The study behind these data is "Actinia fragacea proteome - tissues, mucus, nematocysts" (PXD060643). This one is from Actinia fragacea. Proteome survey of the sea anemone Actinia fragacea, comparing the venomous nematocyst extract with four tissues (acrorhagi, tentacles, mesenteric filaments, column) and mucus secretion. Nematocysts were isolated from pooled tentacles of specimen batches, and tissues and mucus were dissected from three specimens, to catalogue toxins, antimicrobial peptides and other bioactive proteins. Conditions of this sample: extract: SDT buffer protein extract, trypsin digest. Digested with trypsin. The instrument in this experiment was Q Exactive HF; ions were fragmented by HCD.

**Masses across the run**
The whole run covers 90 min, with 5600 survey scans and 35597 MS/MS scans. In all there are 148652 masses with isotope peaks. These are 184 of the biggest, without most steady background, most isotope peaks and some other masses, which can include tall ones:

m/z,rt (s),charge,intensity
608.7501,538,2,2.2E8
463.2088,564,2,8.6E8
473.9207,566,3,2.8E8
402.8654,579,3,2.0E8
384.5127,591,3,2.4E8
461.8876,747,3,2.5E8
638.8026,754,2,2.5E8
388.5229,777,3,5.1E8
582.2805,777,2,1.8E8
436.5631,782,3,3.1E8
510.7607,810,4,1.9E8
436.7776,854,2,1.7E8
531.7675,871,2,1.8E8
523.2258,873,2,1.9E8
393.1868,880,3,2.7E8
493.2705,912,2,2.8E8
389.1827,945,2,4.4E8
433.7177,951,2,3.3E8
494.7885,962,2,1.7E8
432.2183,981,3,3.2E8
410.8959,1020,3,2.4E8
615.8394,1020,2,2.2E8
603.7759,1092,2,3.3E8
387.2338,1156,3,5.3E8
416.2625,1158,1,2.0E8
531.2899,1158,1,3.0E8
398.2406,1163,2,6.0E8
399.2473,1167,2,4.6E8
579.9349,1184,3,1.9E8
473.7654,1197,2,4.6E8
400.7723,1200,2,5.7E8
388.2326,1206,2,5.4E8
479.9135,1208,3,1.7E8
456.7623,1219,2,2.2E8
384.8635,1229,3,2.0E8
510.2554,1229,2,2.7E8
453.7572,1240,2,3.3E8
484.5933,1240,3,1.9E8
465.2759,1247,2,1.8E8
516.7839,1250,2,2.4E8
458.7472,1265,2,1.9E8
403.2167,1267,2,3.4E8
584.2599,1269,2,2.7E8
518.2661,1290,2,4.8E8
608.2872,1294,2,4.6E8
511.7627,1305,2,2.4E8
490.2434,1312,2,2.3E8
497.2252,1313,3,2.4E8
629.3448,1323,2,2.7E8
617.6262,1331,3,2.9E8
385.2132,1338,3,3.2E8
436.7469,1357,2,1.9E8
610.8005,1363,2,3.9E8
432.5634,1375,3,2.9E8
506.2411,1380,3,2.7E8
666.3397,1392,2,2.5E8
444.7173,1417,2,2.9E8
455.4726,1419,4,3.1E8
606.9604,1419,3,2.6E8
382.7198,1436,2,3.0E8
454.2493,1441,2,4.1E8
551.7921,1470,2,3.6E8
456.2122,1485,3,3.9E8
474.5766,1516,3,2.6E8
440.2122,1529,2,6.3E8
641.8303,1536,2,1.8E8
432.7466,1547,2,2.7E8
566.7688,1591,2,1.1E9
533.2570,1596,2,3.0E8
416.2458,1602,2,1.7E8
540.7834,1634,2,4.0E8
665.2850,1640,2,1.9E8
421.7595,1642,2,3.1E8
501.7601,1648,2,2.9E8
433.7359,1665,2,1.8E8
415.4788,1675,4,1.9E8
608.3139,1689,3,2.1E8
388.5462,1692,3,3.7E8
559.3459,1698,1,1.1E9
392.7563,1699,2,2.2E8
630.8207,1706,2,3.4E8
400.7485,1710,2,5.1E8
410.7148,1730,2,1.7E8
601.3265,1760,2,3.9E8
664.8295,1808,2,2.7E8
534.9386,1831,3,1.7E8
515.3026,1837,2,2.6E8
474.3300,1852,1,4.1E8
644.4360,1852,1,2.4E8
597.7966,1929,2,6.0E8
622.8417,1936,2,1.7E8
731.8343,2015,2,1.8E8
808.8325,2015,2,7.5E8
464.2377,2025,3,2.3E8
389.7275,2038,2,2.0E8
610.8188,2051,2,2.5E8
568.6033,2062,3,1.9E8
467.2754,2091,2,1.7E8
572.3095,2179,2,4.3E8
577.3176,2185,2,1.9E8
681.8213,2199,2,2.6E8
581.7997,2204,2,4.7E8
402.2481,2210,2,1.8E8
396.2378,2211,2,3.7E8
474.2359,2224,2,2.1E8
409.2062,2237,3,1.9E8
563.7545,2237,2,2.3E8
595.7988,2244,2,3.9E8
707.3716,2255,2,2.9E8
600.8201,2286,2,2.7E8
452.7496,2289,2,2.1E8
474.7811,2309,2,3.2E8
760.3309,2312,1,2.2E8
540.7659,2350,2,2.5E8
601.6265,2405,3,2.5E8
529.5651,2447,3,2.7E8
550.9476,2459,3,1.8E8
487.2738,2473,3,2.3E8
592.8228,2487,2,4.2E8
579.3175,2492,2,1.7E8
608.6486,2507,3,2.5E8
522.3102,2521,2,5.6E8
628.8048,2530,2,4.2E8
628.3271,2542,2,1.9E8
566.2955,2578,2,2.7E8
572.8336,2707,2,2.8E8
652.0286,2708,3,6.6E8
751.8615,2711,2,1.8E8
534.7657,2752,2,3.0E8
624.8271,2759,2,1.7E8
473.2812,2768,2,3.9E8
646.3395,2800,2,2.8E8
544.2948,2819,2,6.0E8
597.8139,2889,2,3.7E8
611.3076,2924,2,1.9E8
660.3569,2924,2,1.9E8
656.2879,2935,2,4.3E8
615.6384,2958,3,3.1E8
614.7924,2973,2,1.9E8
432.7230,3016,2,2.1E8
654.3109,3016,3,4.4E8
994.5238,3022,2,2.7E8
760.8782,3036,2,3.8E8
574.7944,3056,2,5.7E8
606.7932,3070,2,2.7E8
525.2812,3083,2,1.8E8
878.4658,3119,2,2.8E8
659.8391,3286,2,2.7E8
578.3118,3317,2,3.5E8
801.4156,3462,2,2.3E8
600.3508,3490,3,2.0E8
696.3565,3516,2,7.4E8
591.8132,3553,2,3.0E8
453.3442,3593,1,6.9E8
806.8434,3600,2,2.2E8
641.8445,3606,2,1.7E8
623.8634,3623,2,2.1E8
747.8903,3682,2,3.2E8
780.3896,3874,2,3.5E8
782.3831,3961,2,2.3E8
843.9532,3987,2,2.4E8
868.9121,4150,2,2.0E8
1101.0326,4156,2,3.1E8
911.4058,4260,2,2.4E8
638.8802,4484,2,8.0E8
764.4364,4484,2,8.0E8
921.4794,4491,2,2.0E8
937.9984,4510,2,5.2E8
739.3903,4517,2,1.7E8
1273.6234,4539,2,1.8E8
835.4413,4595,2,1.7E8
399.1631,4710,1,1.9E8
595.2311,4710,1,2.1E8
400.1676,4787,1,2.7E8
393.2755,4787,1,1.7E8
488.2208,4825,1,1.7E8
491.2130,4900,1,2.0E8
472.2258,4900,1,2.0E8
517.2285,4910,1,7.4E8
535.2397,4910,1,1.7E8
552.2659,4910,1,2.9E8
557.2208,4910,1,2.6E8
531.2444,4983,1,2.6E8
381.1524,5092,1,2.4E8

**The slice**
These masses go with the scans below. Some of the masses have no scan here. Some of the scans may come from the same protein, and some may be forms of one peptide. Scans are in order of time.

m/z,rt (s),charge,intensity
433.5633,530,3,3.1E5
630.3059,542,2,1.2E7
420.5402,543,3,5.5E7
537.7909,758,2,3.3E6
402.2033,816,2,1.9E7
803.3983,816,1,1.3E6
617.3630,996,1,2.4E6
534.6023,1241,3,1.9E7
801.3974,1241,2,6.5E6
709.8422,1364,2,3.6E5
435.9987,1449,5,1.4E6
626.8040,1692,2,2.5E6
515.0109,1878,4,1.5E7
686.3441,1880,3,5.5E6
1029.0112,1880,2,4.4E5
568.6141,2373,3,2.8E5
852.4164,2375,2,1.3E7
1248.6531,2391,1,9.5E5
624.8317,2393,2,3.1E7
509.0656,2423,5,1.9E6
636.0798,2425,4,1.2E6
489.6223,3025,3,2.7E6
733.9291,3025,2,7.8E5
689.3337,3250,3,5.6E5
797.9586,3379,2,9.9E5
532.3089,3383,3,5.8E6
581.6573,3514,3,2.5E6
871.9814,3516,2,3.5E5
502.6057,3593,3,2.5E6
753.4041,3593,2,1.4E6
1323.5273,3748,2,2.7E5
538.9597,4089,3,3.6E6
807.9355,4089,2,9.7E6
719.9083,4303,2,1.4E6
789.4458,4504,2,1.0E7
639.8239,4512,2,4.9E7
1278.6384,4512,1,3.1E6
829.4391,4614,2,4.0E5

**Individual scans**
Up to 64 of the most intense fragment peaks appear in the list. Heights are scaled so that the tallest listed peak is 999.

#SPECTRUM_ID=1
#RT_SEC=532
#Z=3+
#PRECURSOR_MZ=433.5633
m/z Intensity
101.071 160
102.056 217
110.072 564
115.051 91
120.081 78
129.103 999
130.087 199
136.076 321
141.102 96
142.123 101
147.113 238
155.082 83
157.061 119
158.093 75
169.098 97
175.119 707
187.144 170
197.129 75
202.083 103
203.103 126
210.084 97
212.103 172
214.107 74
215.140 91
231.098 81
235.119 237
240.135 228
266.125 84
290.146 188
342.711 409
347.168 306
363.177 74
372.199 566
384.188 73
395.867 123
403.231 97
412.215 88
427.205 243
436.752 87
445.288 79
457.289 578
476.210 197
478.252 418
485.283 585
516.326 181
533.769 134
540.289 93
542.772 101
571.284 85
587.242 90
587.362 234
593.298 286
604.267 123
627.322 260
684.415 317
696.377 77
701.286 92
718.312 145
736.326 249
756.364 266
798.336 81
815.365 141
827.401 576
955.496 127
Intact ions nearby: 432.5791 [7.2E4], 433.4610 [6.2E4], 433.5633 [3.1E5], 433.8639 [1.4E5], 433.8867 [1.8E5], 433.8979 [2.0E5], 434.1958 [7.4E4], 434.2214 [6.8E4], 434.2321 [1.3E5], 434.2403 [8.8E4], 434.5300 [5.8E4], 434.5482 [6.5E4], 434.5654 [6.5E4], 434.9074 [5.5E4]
Fragment ions: 175.119 is y1 | 290.146 is y2 | 427.205 is y3 | 214.107 is y3++ | 540.289 is y4 | 627.322 is y5 | 756.364 is y6 | 827.401 is y7 | 955.496 is y8 | 478.252 is y8++ | 542.772 is y9++ | 593.298 is y10++ | 395.867 is y10+++ | 215.140 is b2 | 158.093 is y1-NH3 | 533.769 is y9-H2O++ | 197.129 is b2-H2O | 187.144 is a2 | 102.056 is immonium E | 110.072 is immonium H
Assignment: ITEKAQ[+0.9840]SLHDR
How sure: secure, 99%

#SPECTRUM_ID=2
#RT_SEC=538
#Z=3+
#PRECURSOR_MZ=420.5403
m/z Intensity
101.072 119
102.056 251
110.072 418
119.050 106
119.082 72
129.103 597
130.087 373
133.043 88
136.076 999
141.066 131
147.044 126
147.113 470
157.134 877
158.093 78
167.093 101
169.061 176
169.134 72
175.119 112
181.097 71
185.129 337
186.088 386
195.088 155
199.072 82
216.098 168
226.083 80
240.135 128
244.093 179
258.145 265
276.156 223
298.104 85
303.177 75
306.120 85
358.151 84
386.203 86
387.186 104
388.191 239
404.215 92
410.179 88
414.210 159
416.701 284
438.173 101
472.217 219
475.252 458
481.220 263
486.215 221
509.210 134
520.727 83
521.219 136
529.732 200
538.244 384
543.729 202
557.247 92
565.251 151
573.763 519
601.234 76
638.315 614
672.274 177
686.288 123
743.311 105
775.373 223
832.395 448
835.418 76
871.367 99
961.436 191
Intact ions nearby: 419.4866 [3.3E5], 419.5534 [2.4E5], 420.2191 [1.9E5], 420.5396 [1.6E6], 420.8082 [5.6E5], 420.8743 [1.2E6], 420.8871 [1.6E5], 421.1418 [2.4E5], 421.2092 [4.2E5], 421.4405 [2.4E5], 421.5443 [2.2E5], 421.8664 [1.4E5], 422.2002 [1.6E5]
Fragment ions: nothing assigned
Assignment: no peptide assigned

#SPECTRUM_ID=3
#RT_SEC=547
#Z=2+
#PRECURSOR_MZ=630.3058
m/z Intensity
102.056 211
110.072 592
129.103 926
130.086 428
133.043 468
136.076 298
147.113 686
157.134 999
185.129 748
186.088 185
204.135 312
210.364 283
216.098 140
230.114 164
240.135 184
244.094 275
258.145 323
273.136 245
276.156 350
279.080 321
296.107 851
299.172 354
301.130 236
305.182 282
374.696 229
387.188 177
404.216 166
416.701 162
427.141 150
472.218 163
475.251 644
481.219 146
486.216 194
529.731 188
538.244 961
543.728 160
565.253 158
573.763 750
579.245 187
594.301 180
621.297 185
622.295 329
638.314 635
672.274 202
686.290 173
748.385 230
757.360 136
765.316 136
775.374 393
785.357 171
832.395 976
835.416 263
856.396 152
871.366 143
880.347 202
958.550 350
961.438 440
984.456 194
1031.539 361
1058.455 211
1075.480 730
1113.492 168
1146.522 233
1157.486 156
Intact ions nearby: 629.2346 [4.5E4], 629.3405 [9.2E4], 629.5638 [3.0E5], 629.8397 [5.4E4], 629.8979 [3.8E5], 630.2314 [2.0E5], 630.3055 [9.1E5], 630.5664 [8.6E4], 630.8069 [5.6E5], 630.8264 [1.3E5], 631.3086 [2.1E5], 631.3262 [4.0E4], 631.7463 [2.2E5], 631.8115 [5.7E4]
Fragment ions: nothing assigned
Assignment: no confident match

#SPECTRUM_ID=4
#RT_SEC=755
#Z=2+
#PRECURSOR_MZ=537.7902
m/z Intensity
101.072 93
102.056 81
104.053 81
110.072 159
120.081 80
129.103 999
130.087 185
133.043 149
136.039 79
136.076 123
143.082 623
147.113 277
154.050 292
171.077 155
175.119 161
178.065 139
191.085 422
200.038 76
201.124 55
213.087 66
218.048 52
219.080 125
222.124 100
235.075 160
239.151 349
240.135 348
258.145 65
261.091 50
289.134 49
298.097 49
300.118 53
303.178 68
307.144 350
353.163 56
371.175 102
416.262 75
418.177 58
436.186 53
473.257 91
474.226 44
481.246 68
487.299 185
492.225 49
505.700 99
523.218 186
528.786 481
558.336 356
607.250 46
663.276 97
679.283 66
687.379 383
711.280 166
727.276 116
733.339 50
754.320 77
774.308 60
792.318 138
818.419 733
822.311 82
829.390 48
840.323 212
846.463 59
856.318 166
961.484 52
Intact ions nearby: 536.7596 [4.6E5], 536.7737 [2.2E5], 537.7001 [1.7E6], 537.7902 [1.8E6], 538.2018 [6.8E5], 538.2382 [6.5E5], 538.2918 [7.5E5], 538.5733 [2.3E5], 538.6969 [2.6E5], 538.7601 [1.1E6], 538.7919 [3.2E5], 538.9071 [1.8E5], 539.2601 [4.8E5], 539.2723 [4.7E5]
Fragment ions: 175.119 is y1 | 303.178 is y2 | 416.262 is y3 | 487.299 is y4 | 558.336 is y5 | 687.379 is y6 | 818.419 is y7 | 239.151 is b2-H2O | 240.135 is b2-NH3 | 371.175 is b3-NH3 | 101.072 is a1 | 528.786 is prec-H2O++ | 102.056 is immonium E | 104.053 is immonium M
Assignment: QKMEAALQR
How sure: secure, 99%

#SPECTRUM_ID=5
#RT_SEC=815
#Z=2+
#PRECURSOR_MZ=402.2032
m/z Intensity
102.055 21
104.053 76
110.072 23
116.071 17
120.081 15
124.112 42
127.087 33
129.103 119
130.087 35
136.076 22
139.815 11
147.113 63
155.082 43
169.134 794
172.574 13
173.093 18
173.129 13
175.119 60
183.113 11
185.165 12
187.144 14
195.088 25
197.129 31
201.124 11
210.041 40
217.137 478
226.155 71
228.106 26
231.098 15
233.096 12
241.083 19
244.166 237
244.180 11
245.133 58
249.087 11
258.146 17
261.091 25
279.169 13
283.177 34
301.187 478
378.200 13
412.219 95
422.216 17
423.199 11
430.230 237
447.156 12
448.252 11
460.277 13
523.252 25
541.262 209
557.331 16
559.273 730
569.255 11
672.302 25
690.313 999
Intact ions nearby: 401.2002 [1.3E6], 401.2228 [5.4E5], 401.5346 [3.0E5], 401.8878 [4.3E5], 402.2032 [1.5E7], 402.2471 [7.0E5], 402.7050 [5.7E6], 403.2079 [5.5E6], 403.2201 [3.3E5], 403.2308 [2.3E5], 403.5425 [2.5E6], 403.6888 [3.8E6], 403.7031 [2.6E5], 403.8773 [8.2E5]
Fragment ions: 147.113 is y1 | 244.166 is y2 | 301.187 is y3 | 430.230 is y4 | 559.273 is y5 | 690.313 is y6 | 245.133 is b2 | 129.103 is y1-H2O | 130.087 is y1-NH3 | 226.155 is y2-H2O | 283.177 is y3-H2O | 412.219 is y4-H2O | 541.262 is y5-H2O | 672.302 is y6-H2O | 217.137 is a2 | 127.087 is GP-CO internal | 155.082 is GP internal | 233.096 is ME-CO internal | 261.091 is ME internal | 447.156 is MEEG internal | 102.055 is immonium E | 104.053 is immonium M
Assignment: LMEEGPK
How sure: secure, 99%

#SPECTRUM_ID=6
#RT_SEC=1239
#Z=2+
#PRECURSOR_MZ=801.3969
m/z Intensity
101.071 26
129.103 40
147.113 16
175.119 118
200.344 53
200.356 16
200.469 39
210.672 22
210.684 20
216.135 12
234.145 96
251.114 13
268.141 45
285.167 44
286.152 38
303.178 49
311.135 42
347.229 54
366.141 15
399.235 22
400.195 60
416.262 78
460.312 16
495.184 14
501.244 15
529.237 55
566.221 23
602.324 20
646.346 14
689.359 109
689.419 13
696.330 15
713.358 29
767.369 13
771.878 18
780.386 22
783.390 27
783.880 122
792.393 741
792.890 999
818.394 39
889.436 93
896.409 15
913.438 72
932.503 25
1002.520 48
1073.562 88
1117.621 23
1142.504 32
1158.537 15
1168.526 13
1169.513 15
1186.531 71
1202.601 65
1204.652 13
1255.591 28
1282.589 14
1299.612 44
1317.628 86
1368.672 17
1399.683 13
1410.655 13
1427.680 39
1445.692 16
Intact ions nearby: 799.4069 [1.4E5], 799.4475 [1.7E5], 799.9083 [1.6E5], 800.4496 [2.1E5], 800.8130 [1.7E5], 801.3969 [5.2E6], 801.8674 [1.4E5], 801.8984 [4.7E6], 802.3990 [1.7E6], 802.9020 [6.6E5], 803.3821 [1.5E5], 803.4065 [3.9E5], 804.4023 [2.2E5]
Fragment ions: 175.119 is y1 | 303.178 is y2 | 416.262 is y3 | 602.324 is y5 | 689.359 is y6 | 818.394 is y7 | 889.436 is y8 | 1002.520 is y9 | 1073.562 is y10 | 1202.601 is y11 | 1317.628 is y12 | 285.167 is b2 | 400.195 is b3 | 529.237 is b4 | 713.358 is b6 | 913.438 is b8 | 1186.531 is b11 | 1299.612 is b12 | 1427.680 is b13 | 286.152 is y2-NH3 | 399.235 is y3-NH3 | 268.141 is b2-NH3 | 696.330 is b6-NH3 | 767.369 is b7-NH3 | 896.409 is b8-NH3 | 1168.526 is b11-H2O | 1169.513 is b11-NH3 | 1282.589 is b12-NH3 | 1410.655 is b13-NH3 | 101.071 is a1 | 501.244 is a4 | 1158.537 is a11 | 1399.683 is a13 | 792.393 is prec-H2O++ | 792.890 is prec-NH3++
Assignment: QRDEALAESGELQR
How sure: secure, 99%

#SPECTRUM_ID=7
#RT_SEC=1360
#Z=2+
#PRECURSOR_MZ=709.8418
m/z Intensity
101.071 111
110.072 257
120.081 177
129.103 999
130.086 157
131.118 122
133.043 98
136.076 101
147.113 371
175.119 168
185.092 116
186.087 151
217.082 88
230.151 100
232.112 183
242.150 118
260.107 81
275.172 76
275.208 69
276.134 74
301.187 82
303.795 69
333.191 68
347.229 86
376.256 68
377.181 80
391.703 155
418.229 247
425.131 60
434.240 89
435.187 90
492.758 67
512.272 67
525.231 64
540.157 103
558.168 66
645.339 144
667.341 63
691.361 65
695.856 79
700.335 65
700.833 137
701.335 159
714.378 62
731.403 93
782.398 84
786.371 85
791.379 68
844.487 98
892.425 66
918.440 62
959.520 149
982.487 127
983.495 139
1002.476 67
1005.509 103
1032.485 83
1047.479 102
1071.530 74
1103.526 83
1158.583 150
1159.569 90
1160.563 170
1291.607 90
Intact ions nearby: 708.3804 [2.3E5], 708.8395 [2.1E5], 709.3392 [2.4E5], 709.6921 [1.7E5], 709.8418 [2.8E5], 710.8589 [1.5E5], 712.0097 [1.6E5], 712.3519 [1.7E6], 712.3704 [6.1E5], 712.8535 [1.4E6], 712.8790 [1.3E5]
Fragment ions: 147.113 is y1 | 347.229 is y3 | 731.403 is y6 | 844.487 is y7 | 959.520 is y8 | 129.103 is y1-H2O | 130.086 is y1-NH3 | 714.378 is y6-NH3 | 1158.583 is y10-NH3 | 558.168 is b5-NH3 | 101.071 is a1 | 700.833 is prec-H2O++ | 701.335 is prec-NH3++
Assignment: QDDTDLQQQSLK
How sure: probable, 90%

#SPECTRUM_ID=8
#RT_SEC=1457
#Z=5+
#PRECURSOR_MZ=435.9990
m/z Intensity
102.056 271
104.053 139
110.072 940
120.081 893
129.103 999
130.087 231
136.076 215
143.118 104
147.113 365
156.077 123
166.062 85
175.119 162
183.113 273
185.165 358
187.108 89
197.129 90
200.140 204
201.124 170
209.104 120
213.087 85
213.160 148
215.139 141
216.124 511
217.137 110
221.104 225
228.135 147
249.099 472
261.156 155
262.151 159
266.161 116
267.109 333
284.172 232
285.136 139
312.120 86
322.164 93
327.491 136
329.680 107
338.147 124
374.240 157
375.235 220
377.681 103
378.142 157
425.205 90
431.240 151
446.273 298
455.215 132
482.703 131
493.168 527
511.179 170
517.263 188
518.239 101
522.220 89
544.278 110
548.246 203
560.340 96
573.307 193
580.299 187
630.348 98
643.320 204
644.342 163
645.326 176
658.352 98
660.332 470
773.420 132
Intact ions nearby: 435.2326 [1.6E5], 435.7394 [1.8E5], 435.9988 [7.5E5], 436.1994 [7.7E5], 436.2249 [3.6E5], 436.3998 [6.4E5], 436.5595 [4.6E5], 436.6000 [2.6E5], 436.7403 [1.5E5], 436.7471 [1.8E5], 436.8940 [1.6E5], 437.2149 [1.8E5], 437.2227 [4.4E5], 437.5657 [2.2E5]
Fragment ions: 147.113 is y1 | 284.172 is y2 | 431.240 is y3 | 216.124 is y3++ | 643.320 is y5 | 322.164 is y5++ | 455.215 is y7++ | 327.491 is y8+++ | 548.246 is y9++ | 518.239 is y13+++ | 267.109 is b2 | 511.179 is b4 | 129.103 is y1-H2O | 130.087 is y1-NH3 | 266.161 is y2-H2O | 377.681 is y6-H2O++ | 249.099 is b2-H2O | 378.142 is b3-H2O | 493.168 is b4-H2O | 482.703 is b8-H2O++ | 102.056 is a1 | 209.104 is AH internal | 213.087 is PD internal | 285.136 is FH internal | 338.147 is AHE internal | 110.072 is immonium H | 120.081 is immonium F
Assignment: EHEDIKDDVDAHEPDFHK
How sure: secure, 99%

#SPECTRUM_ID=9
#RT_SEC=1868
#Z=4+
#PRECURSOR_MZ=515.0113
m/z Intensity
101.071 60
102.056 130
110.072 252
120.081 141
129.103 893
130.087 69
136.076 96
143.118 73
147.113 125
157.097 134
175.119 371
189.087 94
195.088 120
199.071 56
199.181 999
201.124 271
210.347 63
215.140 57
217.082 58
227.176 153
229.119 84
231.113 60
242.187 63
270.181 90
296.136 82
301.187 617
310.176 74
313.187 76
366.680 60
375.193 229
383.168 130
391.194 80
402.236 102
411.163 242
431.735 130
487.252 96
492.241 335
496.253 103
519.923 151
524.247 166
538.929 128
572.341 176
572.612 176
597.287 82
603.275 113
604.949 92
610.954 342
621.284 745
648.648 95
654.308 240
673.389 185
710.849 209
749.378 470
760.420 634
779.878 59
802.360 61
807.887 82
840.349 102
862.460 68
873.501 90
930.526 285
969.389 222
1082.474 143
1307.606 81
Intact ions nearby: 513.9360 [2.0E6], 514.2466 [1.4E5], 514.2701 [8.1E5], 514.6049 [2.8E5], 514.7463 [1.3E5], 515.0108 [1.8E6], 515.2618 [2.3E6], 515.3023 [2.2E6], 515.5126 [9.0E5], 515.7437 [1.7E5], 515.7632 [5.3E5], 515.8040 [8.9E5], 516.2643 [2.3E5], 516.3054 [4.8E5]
Fragment ions: 175.119 is y1 | 391.194 is y3 | 492.241 is y4 | 621.284 is y5 | 749.378 is y6 | 375.193 is y6++ | 862.460 is y7 | 431.735 is y7++ | 496.253 is y8++ | 597.287 is y10++ | 1307.606 is y11 | 654.308 is y11++ | 710.849 is y12++ | 519.923 is y13+++ | 807.887 is y14++ | 538.929 is y14+++ | 572.612 is y15+++ | 610.954 is y16+++ | 648.648 is y17+++ | 227.176 is b2 | 603.275 is y5-H2O | 366.680 is y6-NH3++ | 487.252 is y8-H2O++ | 199.181 is a2 | 189.087 is DT-CO internal | 195.088 is GH internal | 199.071 is DT-H2O internal | 201.124 is ID-CO internal | 217.082 is DT internal | 229.119 is ID internal | 242.187 is IK internal | 296.136 is TGH internal | 411.163 is DTGH internal | 102.056 is immonium E | 110.072 is immonium H
Assignment: LIDTGHINSDEIKETTDR
How sure: secure, 99%

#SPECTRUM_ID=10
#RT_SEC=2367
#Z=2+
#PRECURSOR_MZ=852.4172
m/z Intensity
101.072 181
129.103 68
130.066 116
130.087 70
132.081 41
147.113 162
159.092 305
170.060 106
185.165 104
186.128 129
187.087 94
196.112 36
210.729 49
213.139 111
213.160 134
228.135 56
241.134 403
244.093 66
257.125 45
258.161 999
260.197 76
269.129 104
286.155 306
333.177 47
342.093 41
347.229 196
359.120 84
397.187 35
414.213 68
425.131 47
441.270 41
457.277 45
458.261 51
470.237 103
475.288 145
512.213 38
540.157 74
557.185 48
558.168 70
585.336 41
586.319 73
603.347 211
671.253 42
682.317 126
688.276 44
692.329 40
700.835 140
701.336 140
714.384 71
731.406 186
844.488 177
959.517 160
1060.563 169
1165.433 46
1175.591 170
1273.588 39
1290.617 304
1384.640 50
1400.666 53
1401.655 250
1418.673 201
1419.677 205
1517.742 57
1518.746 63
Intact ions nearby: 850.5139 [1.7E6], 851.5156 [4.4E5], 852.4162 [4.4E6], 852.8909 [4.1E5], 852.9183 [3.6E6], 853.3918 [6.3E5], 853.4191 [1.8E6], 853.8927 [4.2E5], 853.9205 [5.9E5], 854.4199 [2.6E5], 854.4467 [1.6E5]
Against scan 7, the neutral mass is about 285.15 Da heavier. The peaks in common include that scan's y1, y3, y6, y7 and y8.
Fragment ions: 147.113 is y1 | 260.197 is y2 | 347.229 is y3 | 475.288 is y4 | 603.347 is y5 | 731.406 is y6 | 844.488 is y7 | 959.517 is y8 | 1060.563 is y9 | 1175.591 is y10 | 1290.617 is y11 | 1418.673 is y12 | 1517.742 is y13 | 286.155 is b2 | 414.213 is b3 | 129.103 is y1-H2O | 130.087 is y1-NH3 | 457.277 is y4-H2O | 458.261 is y4-NH3 | 585.336 is y5-H2O | 586.319 is y5-NH3 | 714.384 is y6-NH3 | 1273.588 is y11-NH3 | 1400.666 is y12-H2O | 1401.655 is y12-NH3 | 700.835 is y12-H2O++ | 397.187 is b3-NH3 | 512.213 is b4-NH3 | 258.161 is a2 | 228.135 is VQ internal | 244.093 is QD internal | 257.125 is QQ internal | 359.120 is QDD internal | 101.072 is immonium Q | 159.092 is immonium W | 701.336 is y12-H2O++ iso1 | 1419.677 is y12 iso1 | 1518.746 is y13 iso1
Assignment: WVQDDTDLQQQSLK
How sure: secure, 99%

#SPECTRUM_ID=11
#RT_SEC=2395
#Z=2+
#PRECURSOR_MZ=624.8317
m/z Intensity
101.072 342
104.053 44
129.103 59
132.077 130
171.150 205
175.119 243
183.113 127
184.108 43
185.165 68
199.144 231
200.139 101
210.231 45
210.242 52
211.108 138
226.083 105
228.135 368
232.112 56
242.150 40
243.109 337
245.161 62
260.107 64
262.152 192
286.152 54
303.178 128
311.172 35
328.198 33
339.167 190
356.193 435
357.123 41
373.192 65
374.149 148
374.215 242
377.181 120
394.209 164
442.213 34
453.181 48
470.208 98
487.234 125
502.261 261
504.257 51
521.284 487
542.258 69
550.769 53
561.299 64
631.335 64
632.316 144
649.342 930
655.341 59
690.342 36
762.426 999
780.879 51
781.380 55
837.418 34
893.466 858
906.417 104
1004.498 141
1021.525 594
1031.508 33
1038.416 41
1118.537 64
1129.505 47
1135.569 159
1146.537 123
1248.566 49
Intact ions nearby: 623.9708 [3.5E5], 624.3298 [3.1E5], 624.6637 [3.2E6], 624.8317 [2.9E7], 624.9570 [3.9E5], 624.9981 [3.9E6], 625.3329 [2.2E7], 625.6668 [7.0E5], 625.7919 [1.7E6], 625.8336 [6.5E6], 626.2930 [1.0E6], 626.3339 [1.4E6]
Fragment ions: 175.119 is y1 | 303.178 is y2 | 374.215 is y3 | 521.284 is y4 | 649.342 is y5 | 762.426 is y6 | 893.466 is y7 | 1021.525 is y8 | 1135.569 is y9 | 228.135 is b2 | 356.193 is b3 | 487.234 is b4 | 286.152 is y2-NH3 | 504.257 is y4-NH3 | 632.316 is y5-NH3 | 1004.498 is y8-NH3 | 1118.537 is y9-NH3 | 211.108 is b2-NH3 | 339.167 is b3-NH3 | 470.208 is b4-NH3 | 200.139 is a2 | 328.198 is a3 | 232.112 is QM-CO internal | 242.150 is IQ internal | 243.109 is NQ internal | 260.107 is QM internal | 373.192 is QMI internal | 374.149 is NQM internal | 101.072 is immonium Q | 104.053 is immonium M
Assignment: INQMIQFAQR
How sure: secure, 99%

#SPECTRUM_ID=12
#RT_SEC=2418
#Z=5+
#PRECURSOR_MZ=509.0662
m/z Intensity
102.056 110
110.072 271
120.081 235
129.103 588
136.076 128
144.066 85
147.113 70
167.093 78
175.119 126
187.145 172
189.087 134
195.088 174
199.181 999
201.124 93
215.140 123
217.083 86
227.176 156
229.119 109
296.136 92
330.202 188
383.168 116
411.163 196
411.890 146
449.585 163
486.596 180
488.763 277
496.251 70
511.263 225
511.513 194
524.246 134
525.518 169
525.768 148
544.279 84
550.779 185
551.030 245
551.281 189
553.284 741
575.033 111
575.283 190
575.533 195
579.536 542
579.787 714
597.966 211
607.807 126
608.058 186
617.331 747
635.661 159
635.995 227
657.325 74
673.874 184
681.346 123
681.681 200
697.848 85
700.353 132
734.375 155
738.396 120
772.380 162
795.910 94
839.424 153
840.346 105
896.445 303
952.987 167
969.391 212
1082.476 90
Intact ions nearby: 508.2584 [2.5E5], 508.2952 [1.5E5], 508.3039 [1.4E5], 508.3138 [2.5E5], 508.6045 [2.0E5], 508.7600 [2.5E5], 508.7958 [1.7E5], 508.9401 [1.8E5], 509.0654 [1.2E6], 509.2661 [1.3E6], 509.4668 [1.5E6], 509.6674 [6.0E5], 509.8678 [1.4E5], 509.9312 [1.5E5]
Relative to scan 9, this peptide measures about 484.28 Da heavier. Shared peaks include that scan's b2 and y1. Shifted by that mass, divided by the ion's charge: scan 9's y6++ to 617.331 (y10++ here), y7++ to 673.874 (y11++ here), y8++ to 738.396 (y12++ here), y10++ to 839.424 (y14++ here), y11++ to 896.445 (y15++ here).
Fragment ions: 175.119 is y1 | 330.202 is y5++ | 488.763 is y8++ | 553.284 is y9++ | 617.331 is y10++ | 411.890 is y10+++ | 673.874 is y11++ | 449.585 is y11+++ | 738.396 is y12++ | 795.910 is y13++ | 839.424 is y14++ | 896.445 is y15++ | 597.966 is y15+++ | 952.987 is y16++ | 635.661 is y16+++ | 681.346 is y17+++ | 700.353 is y18+++ | 772.380 is y20+++ | 227.176 is b2 | 544.279 is y9-H2O++ | 199.181 is a2 | 167.093 is GH-CO internal | 189.087 is DT-CO internal | 195.088 is GH internal | 201.124 is ID-CO internal | 217.083 is DT internal | 229.119 is ID internal | 296.136 is TGH internal | 411.163 is DTGH internal | 102.056 is immonium E | 110.072 is immonium H | 635.995 is y16+++ iso1 | 681.681 is y17+++ iso1
Assignment: LIDTGHINSDEIKETTDRLNTR
How sure: secure, 99%

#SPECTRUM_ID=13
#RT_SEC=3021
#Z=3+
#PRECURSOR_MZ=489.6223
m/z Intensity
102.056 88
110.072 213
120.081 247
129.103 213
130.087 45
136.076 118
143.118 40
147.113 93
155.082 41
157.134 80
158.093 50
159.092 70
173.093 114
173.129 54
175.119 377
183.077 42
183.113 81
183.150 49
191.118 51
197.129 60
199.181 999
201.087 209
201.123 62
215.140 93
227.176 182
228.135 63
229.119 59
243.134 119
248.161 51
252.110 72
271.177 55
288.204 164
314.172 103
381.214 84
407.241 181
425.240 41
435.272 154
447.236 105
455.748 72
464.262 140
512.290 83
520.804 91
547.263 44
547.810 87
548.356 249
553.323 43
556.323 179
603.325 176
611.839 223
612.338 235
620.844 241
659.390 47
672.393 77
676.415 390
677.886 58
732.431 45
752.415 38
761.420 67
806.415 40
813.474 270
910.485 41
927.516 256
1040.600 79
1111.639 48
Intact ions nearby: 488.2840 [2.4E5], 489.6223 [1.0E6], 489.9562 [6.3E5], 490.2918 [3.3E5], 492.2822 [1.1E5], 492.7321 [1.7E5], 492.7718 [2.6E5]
Fragment ions: 175.119 is y1 | 288.204 is y2 | 435.272 is y3 | 548.356 is y4 | 676.415 is y5 | 813.474 is y6 | 407.241 is y6++ | 927.516 is y7 | 464.262 is y7++ | 1040.600 is y8 | 520.804 is y8++ | 1111.639 is y9 | 556.323 is y9++ | 620.844 is y10++ | 227.176 is b2 | 158.093 is y1-NH3 | 271.177 is y2-NH3 | 659.390 is y5-NH3 | 910.485 is y7-NH3 | 455.748 is y7-NH3++ | 512.290 is y8-NH3++ | 547.810 is y9-NH3++ | 611.839 is y10-H2O++ | 199.181 is a2 | 173.093 is EA-CO internal | 183.077 is EA-H2O internal | 201.087 is EA internal | 215.140 is IE-CO internal | 228.135 is LN internal | 243.134 is IE internal | 252.110 is NH internal | 314.172 is IEA internal | 102.056 is immonium E | 110.072 is immonium H | 120.081 is immonium F | 612.338 is y10-H2O++ iso1
Assignment: LIEALNHQLFIR
How sure: secure, 99%

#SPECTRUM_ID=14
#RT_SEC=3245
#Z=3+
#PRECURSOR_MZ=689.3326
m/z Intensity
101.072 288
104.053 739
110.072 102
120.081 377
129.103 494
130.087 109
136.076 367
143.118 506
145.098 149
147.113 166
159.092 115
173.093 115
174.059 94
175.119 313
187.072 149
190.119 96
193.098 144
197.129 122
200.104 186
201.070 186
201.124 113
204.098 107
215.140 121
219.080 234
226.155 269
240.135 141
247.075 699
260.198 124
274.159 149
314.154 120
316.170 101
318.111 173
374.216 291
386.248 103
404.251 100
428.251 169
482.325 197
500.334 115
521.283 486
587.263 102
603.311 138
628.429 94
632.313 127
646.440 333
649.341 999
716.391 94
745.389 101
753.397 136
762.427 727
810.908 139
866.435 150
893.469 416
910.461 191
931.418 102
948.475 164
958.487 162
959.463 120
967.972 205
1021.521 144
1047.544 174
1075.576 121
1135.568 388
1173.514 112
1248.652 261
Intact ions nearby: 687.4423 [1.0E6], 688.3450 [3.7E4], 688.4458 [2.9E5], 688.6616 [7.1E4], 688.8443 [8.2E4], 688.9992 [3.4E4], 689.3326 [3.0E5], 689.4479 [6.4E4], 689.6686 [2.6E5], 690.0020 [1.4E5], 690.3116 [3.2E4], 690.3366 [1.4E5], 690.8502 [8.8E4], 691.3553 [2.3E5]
Compared with scan 11, this peptide measures about 817.33 Da heavier. Shared peaks include that scan's y1, y3, y4, y5, y6, y7, y8 and y9. Shifted by that mass: that scan's b3 to 1173.514 (b10 here).
Fragment ions: 175.119 is y1 | 374.216 is y3 | 521.283 is y4 | 649.341 is y5 | 762.427 is y6 | 893.469 is y7 | 1021.521 is y8 | 1135.568 is y9 | 1248.652 is y10 | 753.397 is y12++ | 810.908 is y13++ | 910.461 is y15++ | 967.972 is y16++ | 247.075 is b2 | 318.111 is b3 | 931.418 is b8 | 1173.514 is b10 | 587.263 is b10++ | 632.313 is y5-NH3 | 866.435 is y14-NH3++ | 959.463 is y16-NH3++ | 219.080 is a2 | 187.072 is DA internal | 200.104 is AQ internal | 101.072 is immonium Q | 104.053 is immonium M | 120.081 is immonium F
Assignment: MDAQDEKINQMIQFAQR
How sure: secure, 99%

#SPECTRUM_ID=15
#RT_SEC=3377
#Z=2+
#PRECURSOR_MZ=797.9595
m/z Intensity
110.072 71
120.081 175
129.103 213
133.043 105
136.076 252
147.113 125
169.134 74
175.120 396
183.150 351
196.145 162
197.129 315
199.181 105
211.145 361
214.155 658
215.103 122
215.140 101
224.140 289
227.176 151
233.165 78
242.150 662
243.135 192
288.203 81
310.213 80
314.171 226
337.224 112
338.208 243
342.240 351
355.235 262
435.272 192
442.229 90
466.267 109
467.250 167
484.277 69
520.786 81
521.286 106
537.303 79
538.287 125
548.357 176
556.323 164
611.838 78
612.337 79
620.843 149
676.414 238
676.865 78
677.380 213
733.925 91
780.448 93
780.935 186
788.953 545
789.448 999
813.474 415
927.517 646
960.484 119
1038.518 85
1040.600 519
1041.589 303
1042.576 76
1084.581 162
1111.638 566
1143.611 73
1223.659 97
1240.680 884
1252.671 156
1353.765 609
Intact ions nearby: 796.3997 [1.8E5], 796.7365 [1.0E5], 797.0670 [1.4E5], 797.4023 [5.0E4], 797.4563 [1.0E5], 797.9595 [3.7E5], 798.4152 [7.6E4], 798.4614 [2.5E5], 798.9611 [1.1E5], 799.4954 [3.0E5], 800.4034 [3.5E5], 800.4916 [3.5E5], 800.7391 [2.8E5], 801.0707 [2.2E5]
Relative to scan 13, the neutral mass is about 128.06 Da heavier. The peaks in common include scan 13's y4, y5, y6, y7, y8, y9, y9++ and y10++. Moved by the same mass: that scan's b2 to 355.235 (b3 here).
Fragment ions: 175.120 is y1 | 288.203 is y2 | 435.272 is y3 | 548.357 is y4 | 676.414 is y5 | 813.474 is y6 | 927.517 is y7 | 1040.600 is y8 | 1111.638 is y9 | 556.323 is y9++ | 1240.680 is y10 | 620.843 is y10++ | 1353.765 is y11 | 677.380 is y11++ | 733.925 is y12++ | 242.150 is b2 | 355.235 is b3 | 484.277 is b4 | 1223.659 is y10-NH3 | 611.838 is y10-H2O++ | 612.337 is y10-NH3++ | 224.140 is b2-H2O | 337.224 is b3-H2O | 338.208 is b3-NH3 | 466.267 is b4-H2O | 467.250 is b4-NH3 | 537.303 is b5-H2O | 538.287 is b5-NH3 | 1143.611 is b10-NH3 | 214.155 is a2 | 788.953 is prec-H2O++ | 789.448 is prec-NH3++ | 199.181 is LI-CO internal | 215.140 is IE-CO internal | 227.176 is LI internal | 243.135 is IE internal | 314.171 is IEA internal | 110.072 is immonium H | 120.081 is immonium F
Assignment: QLIEALNHQLFIR
How sure: secure, 99%

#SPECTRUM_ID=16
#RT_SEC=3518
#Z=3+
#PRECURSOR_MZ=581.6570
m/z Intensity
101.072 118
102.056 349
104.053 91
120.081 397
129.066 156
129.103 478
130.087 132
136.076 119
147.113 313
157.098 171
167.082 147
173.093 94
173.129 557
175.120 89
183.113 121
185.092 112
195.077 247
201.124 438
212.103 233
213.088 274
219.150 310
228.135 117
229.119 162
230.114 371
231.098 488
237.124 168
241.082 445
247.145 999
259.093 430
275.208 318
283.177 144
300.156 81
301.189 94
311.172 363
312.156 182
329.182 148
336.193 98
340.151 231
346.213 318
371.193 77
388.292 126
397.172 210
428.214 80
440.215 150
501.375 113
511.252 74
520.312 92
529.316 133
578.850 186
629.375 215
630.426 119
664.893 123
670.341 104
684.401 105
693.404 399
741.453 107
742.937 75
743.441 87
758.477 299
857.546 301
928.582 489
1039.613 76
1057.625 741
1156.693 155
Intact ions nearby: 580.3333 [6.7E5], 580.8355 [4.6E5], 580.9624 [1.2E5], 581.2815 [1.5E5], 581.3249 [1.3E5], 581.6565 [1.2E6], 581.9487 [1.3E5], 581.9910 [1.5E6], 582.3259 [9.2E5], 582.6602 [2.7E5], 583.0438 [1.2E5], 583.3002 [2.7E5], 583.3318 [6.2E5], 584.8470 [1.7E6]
Fragment ions: 147.113 is y1 | 275.208 is y2 | 388.292 is y3 | 501.375 is y4 | 758.477 is y6 | 857.546 is y7 | 928.582 is y8 | 1057.625 is y9 | 529.316 is y9++ | 1156.693 is y10 | 578.850 is y10++ | 629.375 is y11++ | 664.893 is y12++ | 693.404 is y13++ | 742.937 is y14++ | 259.093 is b2 | 129.103 is y1-H2O | 130.087 is y1-NH3 | 741.453 is y6-NH3 | 1039.613 is y9-H2O | 520.312 is y9-H2O++ | 684.401 is y13-H2O++ | 241.082 is b2-H2O | 340.151 is b3-H2O | 397.172 is b4-H2O | 102.056 is a1 | 231.098 is a2 | 129.066 is GA internal | 157.098 is VG internal | 173.093 is AT internal | 173.129 is TV-CO internal | 183.113 is TV-H2O internal | 201.124 is TV internal | 212.103 is GAT-H2O internal | 228.135 is VQ internal | 229.119 is EV internal | 230.114 is GAT internal | 300.156 is VEA internal | 329.182 is VGAT internal | 371.193 is QEL internal | 428.214 is EAVQ internal | 101.072 is immonium Q | 743.441 is y14++ iso1
Assignment: EEVGATVEAVQELIKK
How sure: secure, 99%

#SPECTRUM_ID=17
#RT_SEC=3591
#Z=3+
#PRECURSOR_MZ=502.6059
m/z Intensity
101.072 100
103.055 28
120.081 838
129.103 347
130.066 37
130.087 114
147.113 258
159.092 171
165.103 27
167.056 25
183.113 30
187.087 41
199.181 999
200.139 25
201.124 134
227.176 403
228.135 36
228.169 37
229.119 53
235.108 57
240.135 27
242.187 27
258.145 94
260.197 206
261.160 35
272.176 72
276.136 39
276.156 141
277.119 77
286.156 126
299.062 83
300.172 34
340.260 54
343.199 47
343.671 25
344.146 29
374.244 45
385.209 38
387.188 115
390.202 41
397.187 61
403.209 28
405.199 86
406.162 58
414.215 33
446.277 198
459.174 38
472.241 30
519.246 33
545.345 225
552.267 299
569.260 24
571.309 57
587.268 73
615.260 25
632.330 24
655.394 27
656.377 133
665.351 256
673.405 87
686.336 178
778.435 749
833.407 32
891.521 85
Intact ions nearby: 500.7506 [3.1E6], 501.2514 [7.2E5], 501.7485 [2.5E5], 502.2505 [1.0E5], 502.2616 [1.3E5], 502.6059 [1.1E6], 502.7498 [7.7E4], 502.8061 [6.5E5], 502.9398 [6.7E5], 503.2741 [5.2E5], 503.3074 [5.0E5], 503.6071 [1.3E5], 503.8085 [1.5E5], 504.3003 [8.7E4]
Fragment ions: 147.113 is y1 | 260.197 is y2 | 446.277 is y3 | 545.345 is y4 | 673.405 is y5 | 228.169 is b2 | 343.199 is b3 | 571.309 is b5 | 286.156 is b5++ | 686.336 is b6 | 343.671 is b6++ | 833.407 is b7 | 129.103 is y1-H2O | 130.087 is y1-NH3 | 242.187 is y2-H2O | 656.377 is y5-NH3 | 344.146 is DLD internal | 414.215 is QVW internal | 459.174 is DLDD internal | 472.241 is KDLD internal | 101.072 is immonium Q | 120.081 is immonium F | 159.092 is immonium W
Assignment: VKDLDDFQVWLK
How sure: secure, 99%

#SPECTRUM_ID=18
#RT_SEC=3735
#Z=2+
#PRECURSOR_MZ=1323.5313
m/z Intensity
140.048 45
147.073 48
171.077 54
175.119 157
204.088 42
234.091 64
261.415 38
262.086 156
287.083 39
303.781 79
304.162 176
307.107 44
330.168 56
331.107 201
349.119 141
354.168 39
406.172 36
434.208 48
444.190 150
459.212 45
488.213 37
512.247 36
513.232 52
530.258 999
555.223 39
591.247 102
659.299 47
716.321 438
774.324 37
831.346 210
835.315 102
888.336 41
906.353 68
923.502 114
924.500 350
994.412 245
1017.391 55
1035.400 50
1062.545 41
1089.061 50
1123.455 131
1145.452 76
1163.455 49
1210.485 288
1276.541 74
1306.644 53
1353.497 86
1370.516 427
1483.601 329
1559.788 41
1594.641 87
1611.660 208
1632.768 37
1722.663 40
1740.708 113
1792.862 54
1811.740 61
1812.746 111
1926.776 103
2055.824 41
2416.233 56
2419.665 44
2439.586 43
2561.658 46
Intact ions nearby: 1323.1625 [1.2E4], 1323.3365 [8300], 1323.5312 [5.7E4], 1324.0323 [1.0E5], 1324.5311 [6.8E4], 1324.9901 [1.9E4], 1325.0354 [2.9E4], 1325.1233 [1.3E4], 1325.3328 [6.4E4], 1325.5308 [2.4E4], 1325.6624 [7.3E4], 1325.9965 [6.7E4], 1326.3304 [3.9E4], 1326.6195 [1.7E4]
Fragment ions: 175.119 is y1 | 304.162 is y2 | 530.258 is y4 | 659.299 is y5 | 716.321 is y6 | 831.346 is y7 | 994.412 is y8 | 1123.455 is y9 | 1210.485 is y10 | 1370.516 is y11 | 1483.601 is y12 | 1611.660 is y13 | 1740.708 is y14 | 1811.740 is y15 | 1926.776 is y16 | 2055.824 is y17 | 262.086 is b2 | 349.119 is b3 | 591.247 is b5 | 835.315 is b7 | 906.353 is b8 | 1035.400 is b9 | 1163.455 is b10 | 1276.541 is b11 | 512.247 is y4-H2O | 513.232 is y4-NH3 | 1353.497 is y11-NH3 | 1594.641 is y13-NH3 | 331.107 is b3-H2O | 444.190 is b4-H2O | 888.336 is b8-H2O | 1017.391 is b9-H2O | 1145.452 is b10-H2O | 234.091 is a2 | 330.168 is SLE internal | 459.212 is SLEE internal | 1812.746 is y15 iso1
Assignment: C[+57.0215]TSLEEDAEQLC[+57.0215]SEYDGEPEER
How sure: secure, 99%

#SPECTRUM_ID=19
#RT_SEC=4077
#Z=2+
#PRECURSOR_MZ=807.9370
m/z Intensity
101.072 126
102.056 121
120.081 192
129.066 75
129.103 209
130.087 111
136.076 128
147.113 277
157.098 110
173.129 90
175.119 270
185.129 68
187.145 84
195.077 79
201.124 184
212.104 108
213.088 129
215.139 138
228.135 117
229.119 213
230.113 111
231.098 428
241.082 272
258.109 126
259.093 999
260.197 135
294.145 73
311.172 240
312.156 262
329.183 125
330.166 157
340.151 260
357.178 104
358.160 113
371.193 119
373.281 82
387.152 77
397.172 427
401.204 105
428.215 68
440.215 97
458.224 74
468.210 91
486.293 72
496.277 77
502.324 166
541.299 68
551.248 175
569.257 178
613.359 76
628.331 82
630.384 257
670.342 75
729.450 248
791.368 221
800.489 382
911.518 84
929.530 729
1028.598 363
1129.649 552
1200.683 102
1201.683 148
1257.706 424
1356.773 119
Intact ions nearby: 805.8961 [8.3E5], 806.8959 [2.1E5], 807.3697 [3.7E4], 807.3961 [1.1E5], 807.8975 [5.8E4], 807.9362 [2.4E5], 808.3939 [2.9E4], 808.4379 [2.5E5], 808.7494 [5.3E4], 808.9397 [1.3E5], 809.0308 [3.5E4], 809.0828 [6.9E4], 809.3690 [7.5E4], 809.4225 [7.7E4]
Relative to scan 16, this peptide measures about 128.09 Da lighter. The peaks in common include scan 16's b2 and y1. Moved by the same mass: scan 16's y3 to 260.197 (y2 here), y4 to 373.281 (y3 here), y6 to 630.384 (y5 here), y7 to 729.450 (y6 here), y8 to 800.489 (y7 here).
Fragment ions: 147.113 is y1 | 260.197 is y2 | 373.281 is y3 | 502.324 is y4 | 630.384 is y5 | 729.450 is y6 | 800.489 is y7 | 929.530 is y8 | 1028.598 is y9 | 1129.649 is y10 | 1200.683 is y11 | 1257.706 is y12 | 1356.773 is y13 | 259.093 is b2 | 358.160 is b3 | 129.103 is y1-H2O | 130.087 is y1-NH3 | 613.359 is y5-NH3 | 911.518 is y8-H2O | 241.082 is b2-H2O | 340.151 is b3-H2O | 397.172 is b4-H2O | 468.210 is b5-H2O | 569.257 is b6-H2O | 102.056 is a1 | 231.098 is a2 | 330.166 is a3 | 129.066 is GA internal | 157.098 is VG internal | 173.129 is TV-CO internal | 201.124 is TV internal | 212.104 is GAT-H2O internal | 228.135 is VQ internal | 229.119 is EV internal | 230.113 is GAT internal | 258.109 is QE internal | 329.183 is VGAT internal | 357.178 is VQE internal | 371.193 is QEL internal | 401.204 is ATVE internal | 428.215 is EAVQ internal | 101.072 is immonium Q | 1201.683 is y11 iso1
Assignment: EEVGATVEAVQELIK
How sure: secure, 99%

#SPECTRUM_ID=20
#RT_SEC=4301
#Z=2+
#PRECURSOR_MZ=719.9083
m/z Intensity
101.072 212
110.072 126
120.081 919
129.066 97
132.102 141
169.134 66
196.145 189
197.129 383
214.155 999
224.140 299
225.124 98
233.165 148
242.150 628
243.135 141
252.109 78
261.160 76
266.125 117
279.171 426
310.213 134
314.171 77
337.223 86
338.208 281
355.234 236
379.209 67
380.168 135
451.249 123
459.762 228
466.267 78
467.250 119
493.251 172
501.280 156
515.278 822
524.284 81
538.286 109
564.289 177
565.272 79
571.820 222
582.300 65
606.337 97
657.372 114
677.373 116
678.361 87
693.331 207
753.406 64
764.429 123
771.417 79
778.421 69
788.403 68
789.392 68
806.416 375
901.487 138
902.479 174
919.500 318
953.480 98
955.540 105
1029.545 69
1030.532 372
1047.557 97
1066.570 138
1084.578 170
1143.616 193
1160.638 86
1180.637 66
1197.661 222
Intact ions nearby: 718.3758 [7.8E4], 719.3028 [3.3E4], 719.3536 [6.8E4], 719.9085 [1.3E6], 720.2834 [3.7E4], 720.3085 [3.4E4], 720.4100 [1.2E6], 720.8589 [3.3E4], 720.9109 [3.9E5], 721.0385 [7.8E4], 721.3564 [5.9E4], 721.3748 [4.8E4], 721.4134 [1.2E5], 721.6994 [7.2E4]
Against scan 15, this peptide measures about 156.10 Da lighter. Shared peaks include scan 15's b2 and b3. Shifted by that mass: scan 15's y2 to 132.102 (y1 here), y3 to 279.171 (y2 here), y6 to 657.372 (y5 here), y7 to 771.417 (y6 here), y9 to 955.540 (y8 here).
Fragment ions: 132.102 is y1 | 279.171 is y2 | 657.372 is y5 | 771.417 is y6 | 955.540 is y8 | 1084.578 is y9 | 1197.661 is y10 | 242.150 is b2 | 355.234 is b3 | 919.500 is b8 | 1047.557 is b9 | 524.284 is b9++ | 1160.638 is b10 | 261.160 is y2-H2O | 1066.570 is y9-H2O | 1180.637 is y10-NH3 | 224.140 is b2-H2O | 225.124 is b2-NH3 | 337.223 is b3-H2O | 338.208 is b3-NH3 | 466.267 is b4-H2O | 467.250 is b4-NH3 | 538.286 is b5-NH3 | 764.429 is b7-H2O | 901.487 is b8-H2O | 902.479 is b8-NH3 | 451.249 is b8-H2O++ | 1029.545 is b9-H2O | 1030.532 is b9-NH3 | 515.278 is b9-H2O++ | 1143.616 is b10-NH3 | 571.820 is b10-H2O++ | 101.072 is a1 | 214.155 is a2 | 243.135 is IE internal | 252.109 is NH internal | 266.125 is HQ internal | 314.171 is IEA internal | 379.209 is HQL internal | 380.168 is NHQ internal | 493.251 is LNHQ internal | 110.072 is immonium H | 120.081 is immonium F
Assignment: QLIEALNHQLFI
How sure: secure, 99%

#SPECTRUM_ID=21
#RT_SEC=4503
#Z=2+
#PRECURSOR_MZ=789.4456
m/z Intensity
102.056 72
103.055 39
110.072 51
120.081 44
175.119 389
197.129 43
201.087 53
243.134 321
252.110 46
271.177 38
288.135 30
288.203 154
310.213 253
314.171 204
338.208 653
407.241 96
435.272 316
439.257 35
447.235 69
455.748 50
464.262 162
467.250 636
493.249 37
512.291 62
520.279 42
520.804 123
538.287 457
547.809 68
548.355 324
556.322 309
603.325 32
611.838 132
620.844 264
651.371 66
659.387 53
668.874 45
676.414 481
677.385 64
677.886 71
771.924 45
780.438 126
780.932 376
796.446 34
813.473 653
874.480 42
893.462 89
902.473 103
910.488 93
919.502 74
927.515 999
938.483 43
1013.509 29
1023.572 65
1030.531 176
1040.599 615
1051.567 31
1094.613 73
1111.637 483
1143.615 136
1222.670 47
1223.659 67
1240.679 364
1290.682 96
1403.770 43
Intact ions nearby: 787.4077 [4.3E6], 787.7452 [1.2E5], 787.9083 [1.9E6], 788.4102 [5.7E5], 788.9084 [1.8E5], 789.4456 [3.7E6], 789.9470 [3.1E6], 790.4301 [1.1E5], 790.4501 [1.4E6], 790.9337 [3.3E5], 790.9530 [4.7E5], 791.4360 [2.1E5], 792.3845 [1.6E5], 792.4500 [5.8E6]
Against scan 15, the neutral mass is about 17.03 Da lighter. The peaks in common include scan 15's y6, y7, y8, y9, y9++, y10, y10++ and y11++. Shifted by that mass: scan 15's b3 to 338.208, b4 to 467.250.
Fragment ions: 175.119 is y1 | 288.203 is y2 | 435.272 is y3 | 548.355 is y4 | 676.414 is y5 | 813.473 is y6 | 407.241 is y6++ | 927.515 is y7 | 464.262 is y7++ | 1040.599 is y8 | 520.804 is y8++ | 1111.637 is y9 | 556.322 is y9++ | 1240.679 is y10 | 620.844 is y10++ | 677.385 is y11++ | 338.208 is b3 | 467.250 is b4 | 538.287 is b5 | 651.371 is b6 | 902.473 is b8 | 1030.531 is b9 | 1143.615 is b10 | 1290.682 is b11 | 1403.770 is b12 | 271.177 is y2-NH3 | 659.387 is y5-NH3 | 796.446 is y6-NH3 | 910.488 is y7-NH3 | 455.748 is y7-NH3++ | 1023.572 is y8-NH3 | 512.291 is y8-NH3++ | 1094.613 is y9-NH3 | 547.809 is y9-NH3++ | 1222.670 is y10-H2O | 1223.659 is y10-NH3 | 611.838 is y10-H2O++ | 668.874 is y11-NH3++ | 520.279 is b5-H2O | 1013.509 is b9-NH3 | 197.129 is a2 | 310.213 is a3 | 439.257 is a4 | 874.480 is a8 | 780.438 is prec-H2O++ | 780.932 is prec-NH3++ | 201.087 is EA internal | 243.134 is IE internal | 252.110 is NH internal | 314.171 is IEA internal | 493.249 is LNHQ internal | 102.056 is immonium E | 110.072 is immonium H | 120.081 is immonium F | 677.886 is y11++ iso1
Assignment: [-17.0265]-QLIEALNHQLFIR
How sure: secure, 99%

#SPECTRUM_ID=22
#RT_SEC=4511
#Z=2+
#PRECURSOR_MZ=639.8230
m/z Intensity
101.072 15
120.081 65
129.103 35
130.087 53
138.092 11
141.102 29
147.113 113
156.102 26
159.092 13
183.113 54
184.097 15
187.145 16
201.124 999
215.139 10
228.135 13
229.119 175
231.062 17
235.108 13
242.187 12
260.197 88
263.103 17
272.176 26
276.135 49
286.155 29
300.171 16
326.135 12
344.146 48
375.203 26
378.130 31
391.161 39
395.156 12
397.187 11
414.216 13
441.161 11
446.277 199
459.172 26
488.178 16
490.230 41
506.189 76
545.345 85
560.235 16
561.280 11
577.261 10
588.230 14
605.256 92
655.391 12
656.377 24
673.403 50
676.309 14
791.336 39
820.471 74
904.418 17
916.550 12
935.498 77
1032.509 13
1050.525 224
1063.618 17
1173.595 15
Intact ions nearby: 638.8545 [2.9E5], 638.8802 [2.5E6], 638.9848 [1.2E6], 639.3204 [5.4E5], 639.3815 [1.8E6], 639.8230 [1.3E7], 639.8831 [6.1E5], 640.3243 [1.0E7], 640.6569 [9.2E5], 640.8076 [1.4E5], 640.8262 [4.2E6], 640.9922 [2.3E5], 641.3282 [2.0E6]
Against scan 17, the neutral mass is about 227.16 Da lighter. The peaks in common include scan 17's y1, y2, y3, y4 and y5. Shifted by that mass: that scan's b5 to 344.146 (b3 here), b6 to 459.172 (b4 here).
Fragment ions: 147.113 is y1 | 260.197 is y2 | 446.277 is y3 | 545.345 is y4 | 673.403 is y5 | 820.471 is y6 | 935.498 is y7 | 1050.525 is y8 | 229.119 is b2 | 344.146 is b3 | 459.172 is b4 | 129.103 is y1-H2O | 130.087 is y1-NH3 | 242.187 is y2-H2O | 656.377 is y5-NH3 | 1032.509 is y8-H2O | 326.135 is b3-H2O | 441.161 is b4-H2O | 588.230 is b5-H2O | 201.124 is a2 | 228.135 is QV internal | 231.062 is DD internal | 235.108 is DF-CO internal | 263.103 is DF internal | 272.176 is WL-CO internal | 276.135 is FQ internal | 286.155 is VW internal | 300.171 is WL internal | 375.203 is FQV internal | 378.130 is DDF internal | 391.161 is DFQ internal | 414.216 is QVW internal | 490.230 is DFQV internal | 506.189 is DDFQ internal | 561.280 is FQVW internal | 101.072 is immonium Q | 120.081 is immonium F | 159.092 is immonium W
Assignment: DLDDFQVWLK
How sure: secure, 99%

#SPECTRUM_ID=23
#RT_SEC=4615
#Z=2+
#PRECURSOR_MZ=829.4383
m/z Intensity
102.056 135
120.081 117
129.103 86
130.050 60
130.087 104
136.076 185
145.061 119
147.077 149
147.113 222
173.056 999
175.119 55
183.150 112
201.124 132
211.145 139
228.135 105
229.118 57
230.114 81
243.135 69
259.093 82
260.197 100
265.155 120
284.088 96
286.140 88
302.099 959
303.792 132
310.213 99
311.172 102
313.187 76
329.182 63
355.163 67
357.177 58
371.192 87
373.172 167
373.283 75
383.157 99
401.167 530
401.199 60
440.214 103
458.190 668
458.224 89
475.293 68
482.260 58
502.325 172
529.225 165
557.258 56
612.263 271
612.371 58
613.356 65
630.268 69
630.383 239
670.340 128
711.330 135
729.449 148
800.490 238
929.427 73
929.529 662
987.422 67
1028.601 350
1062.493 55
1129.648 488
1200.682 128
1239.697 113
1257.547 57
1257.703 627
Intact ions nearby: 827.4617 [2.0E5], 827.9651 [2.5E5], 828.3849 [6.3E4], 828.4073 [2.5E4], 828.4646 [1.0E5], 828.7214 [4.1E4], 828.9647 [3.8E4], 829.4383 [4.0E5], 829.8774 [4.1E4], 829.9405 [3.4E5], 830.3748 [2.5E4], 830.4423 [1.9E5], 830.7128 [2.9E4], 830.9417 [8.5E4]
Relative to scan 19, the neutral mass is about 43.00 Da heavier. The peaks in common include that scan's y5, y6, y7, y8, y9, y10, y11 and y12. Moved by the same mass: scan 19's b2 to 302.099, b3 to 401.167.
Fragment ions: 147.113 is y1 | 260.197 is y2 | 373.283 is y3 | 502.325 is y4 | 630.383 is y5 | 729.449 is y6 | 800.490 is y7 | 929.529 is y8 | 1028.601 is y9 | 1129.648 is y10 | 1200.682 is y11 | 1257.703 is y12 | 173.056 is b1 | 302.099 is b2 | 401.167 is b3 | 458.190 is b4 | 529.225 is b5 | 630.268 is b6 | 929.427 is b9 | 129.103 is y1-H2O | 130.087 is y1-NH3 | 612.371 is y5-H2O | 613.356 is y5-NH3 | 1239.697 is y12-H2O | 284.088 is b2-H2O | 383.157 is b3-H2O | 612.263 is b6-H2O | 711.330 is b7-H2O | 145.061 is a1 | 373.172 is a3 | 201.124 is TV internal | 228.135 is VQ internal | 229.118 is EV internal | 230.114 is GAT internal | 243.135 is EL internal | 286.140 is EVG internal | 329.182 is VGAT internal | 357.177 is VQE internal | 371.192 is QEL internal | 102.056 is immonium E
Assignment: [+43.0058]-EEVGATVEAVQELIK
How sure: probable, 90%

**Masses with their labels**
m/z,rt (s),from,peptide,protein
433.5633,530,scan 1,ITEKAQ[+0.9840]SLHDR,Spectrin beta chain (A0A6P8HCV3)
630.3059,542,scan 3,unknown,-
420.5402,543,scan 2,unknown,-
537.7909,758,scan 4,QKMEAALQR,Spectrin beta chain (A0A6P8HCV3)
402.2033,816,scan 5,LMEEGPK,Spectrin beta chain (A0A6P8HCV3)
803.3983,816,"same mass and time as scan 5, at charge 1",LMEEGPK,Spectrin beta chain (A0A6P8HCV3)
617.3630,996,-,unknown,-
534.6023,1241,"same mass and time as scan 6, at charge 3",QRDEALAESGELQR,Spectrin beta chain (A0A6P8HCV3)
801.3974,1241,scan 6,QRDEALAESGELQR,Spectrin beta chain (A0A6P8HCV3)
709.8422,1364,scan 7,QDDTDLQQQSLK,Spectrin beta chain (A0A6P8HCV3)
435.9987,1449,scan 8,EHEDIKDDVDAHEPDFHK,Spectrin beta chain (A0A6P8HCV3)
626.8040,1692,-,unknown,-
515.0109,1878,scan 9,LIDTGHINSDEIKETTDR,Spectrin beta chain (A0A6P8HCV3)
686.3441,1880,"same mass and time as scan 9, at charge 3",LIDTGHINSDEIKETTDR,Spectrin beta chain (A0A6P8HCV3)
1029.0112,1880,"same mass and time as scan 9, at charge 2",LIDTGHINSDEIKETTDR,Spectrin beta chain (A0A6P8HCV3)
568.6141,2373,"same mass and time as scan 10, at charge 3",WVQDDTDLQQQSLK,Spectrin beta chain (A0A6P8HCV3)
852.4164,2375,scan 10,WVQDDTDLQQQSLK,Spectrin beta chain (A0A6P8HCV3)
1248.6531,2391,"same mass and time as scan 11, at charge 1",INQMIQFAQR,Spectrin beta chain (A0A6P8HCV3)
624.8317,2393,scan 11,INQMIQFAQR,Spectrin beta chain (A0A6P8HCV3)
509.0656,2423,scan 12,LIDTGHINSDEIKETTDRLNTR,Spectrin beta chain (A0A6P8HCV3)
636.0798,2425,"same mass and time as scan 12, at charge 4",LIDTGHINSDEIKETTDRLNTR,Spectrin beta chain (A0A6P8HCV3)
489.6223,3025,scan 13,LIEALNHQLFIR,Spectrin beta chain (A0A6P8HCV3)
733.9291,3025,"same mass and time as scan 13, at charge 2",LIEALNHQLFIR,Spectrin beta chain (A0A6P8HCV3)
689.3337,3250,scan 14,MDAQDEKINQMIQFAQR,Spectrin beta chain (A0A6P8HCV3)
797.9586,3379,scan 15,QLIEALNHQLFIR,Spectrin beta chain (A0A6P8HCV3)
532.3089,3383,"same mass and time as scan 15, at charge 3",QLIEALNHQLFIR,Spectrin beta chain (A0A6P8HCV3)
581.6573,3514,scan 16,EEVGATVEAVQELIKK,Spectrin beta chain (A0A6P8HCV3)
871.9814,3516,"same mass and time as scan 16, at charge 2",EEVGATVEAVQELIKK,Spectrin beta chain (A0A6P8HCV3)
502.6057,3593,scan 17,VKDLDDFQVWLK,Spectrin beta chain (A0A6P8HCV3)
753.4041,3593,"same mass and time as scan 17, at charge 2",VKDLDDFQVWLK,Spectrin beta chain (A0A6P8HCV3)
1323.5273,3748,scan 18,C[+57.0215]TSLEEDAEQLC[+57.0215]SEYDGEPEER,Spectrin beta chain (A0A6P8HCV3)
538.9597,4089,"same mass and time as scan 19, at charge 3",EEVGATVEAVQELIK,Spectrin beta chain (A0A6P8HCV3)
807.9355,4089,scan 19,EEVGATVEAVQELIK,Spectrin beta chain (A0A6P8HCV3)
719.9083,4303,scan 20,QLIEALNHQLFI,Spectrin beta chain (A0A6P8HCV3)
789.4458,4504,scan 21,[-17.0265]-QLIEALNHQLFIR,Spectrin beta chain (A0A6P8HCV3)
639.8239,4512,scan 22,DLDDFQVWLK,Spectrin beta chain (A0A6P8HCV3)
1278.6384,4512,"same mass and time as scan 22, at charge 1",DLDDFQVWLK,Spectrin beta chain (A0A6P8HCV3)
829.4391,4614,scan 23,[+43.0058]-EEVGATVEAVQELIK,Spectrin beta chain (A0A6P8HCV3)

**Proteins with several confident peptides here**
- Scans 1, 4, 5, 6, 7, 8, 9, 10, 11, 12, 13, 14, 15, 16, 17, 18, 19, 20, 21, 22 and 23: 19 peptides of Spectrin beta chain (LOC116290061, A0A6P8HCV3, Actinia tenebrosa). These scans cover residues 956-977, 1055-1076, 1098-1111, 1113-1124, 1148-1186, 1209-1221, 1240-1255, 1263-1279, 1291-1301 and 1307-1315 of its 2363 residues.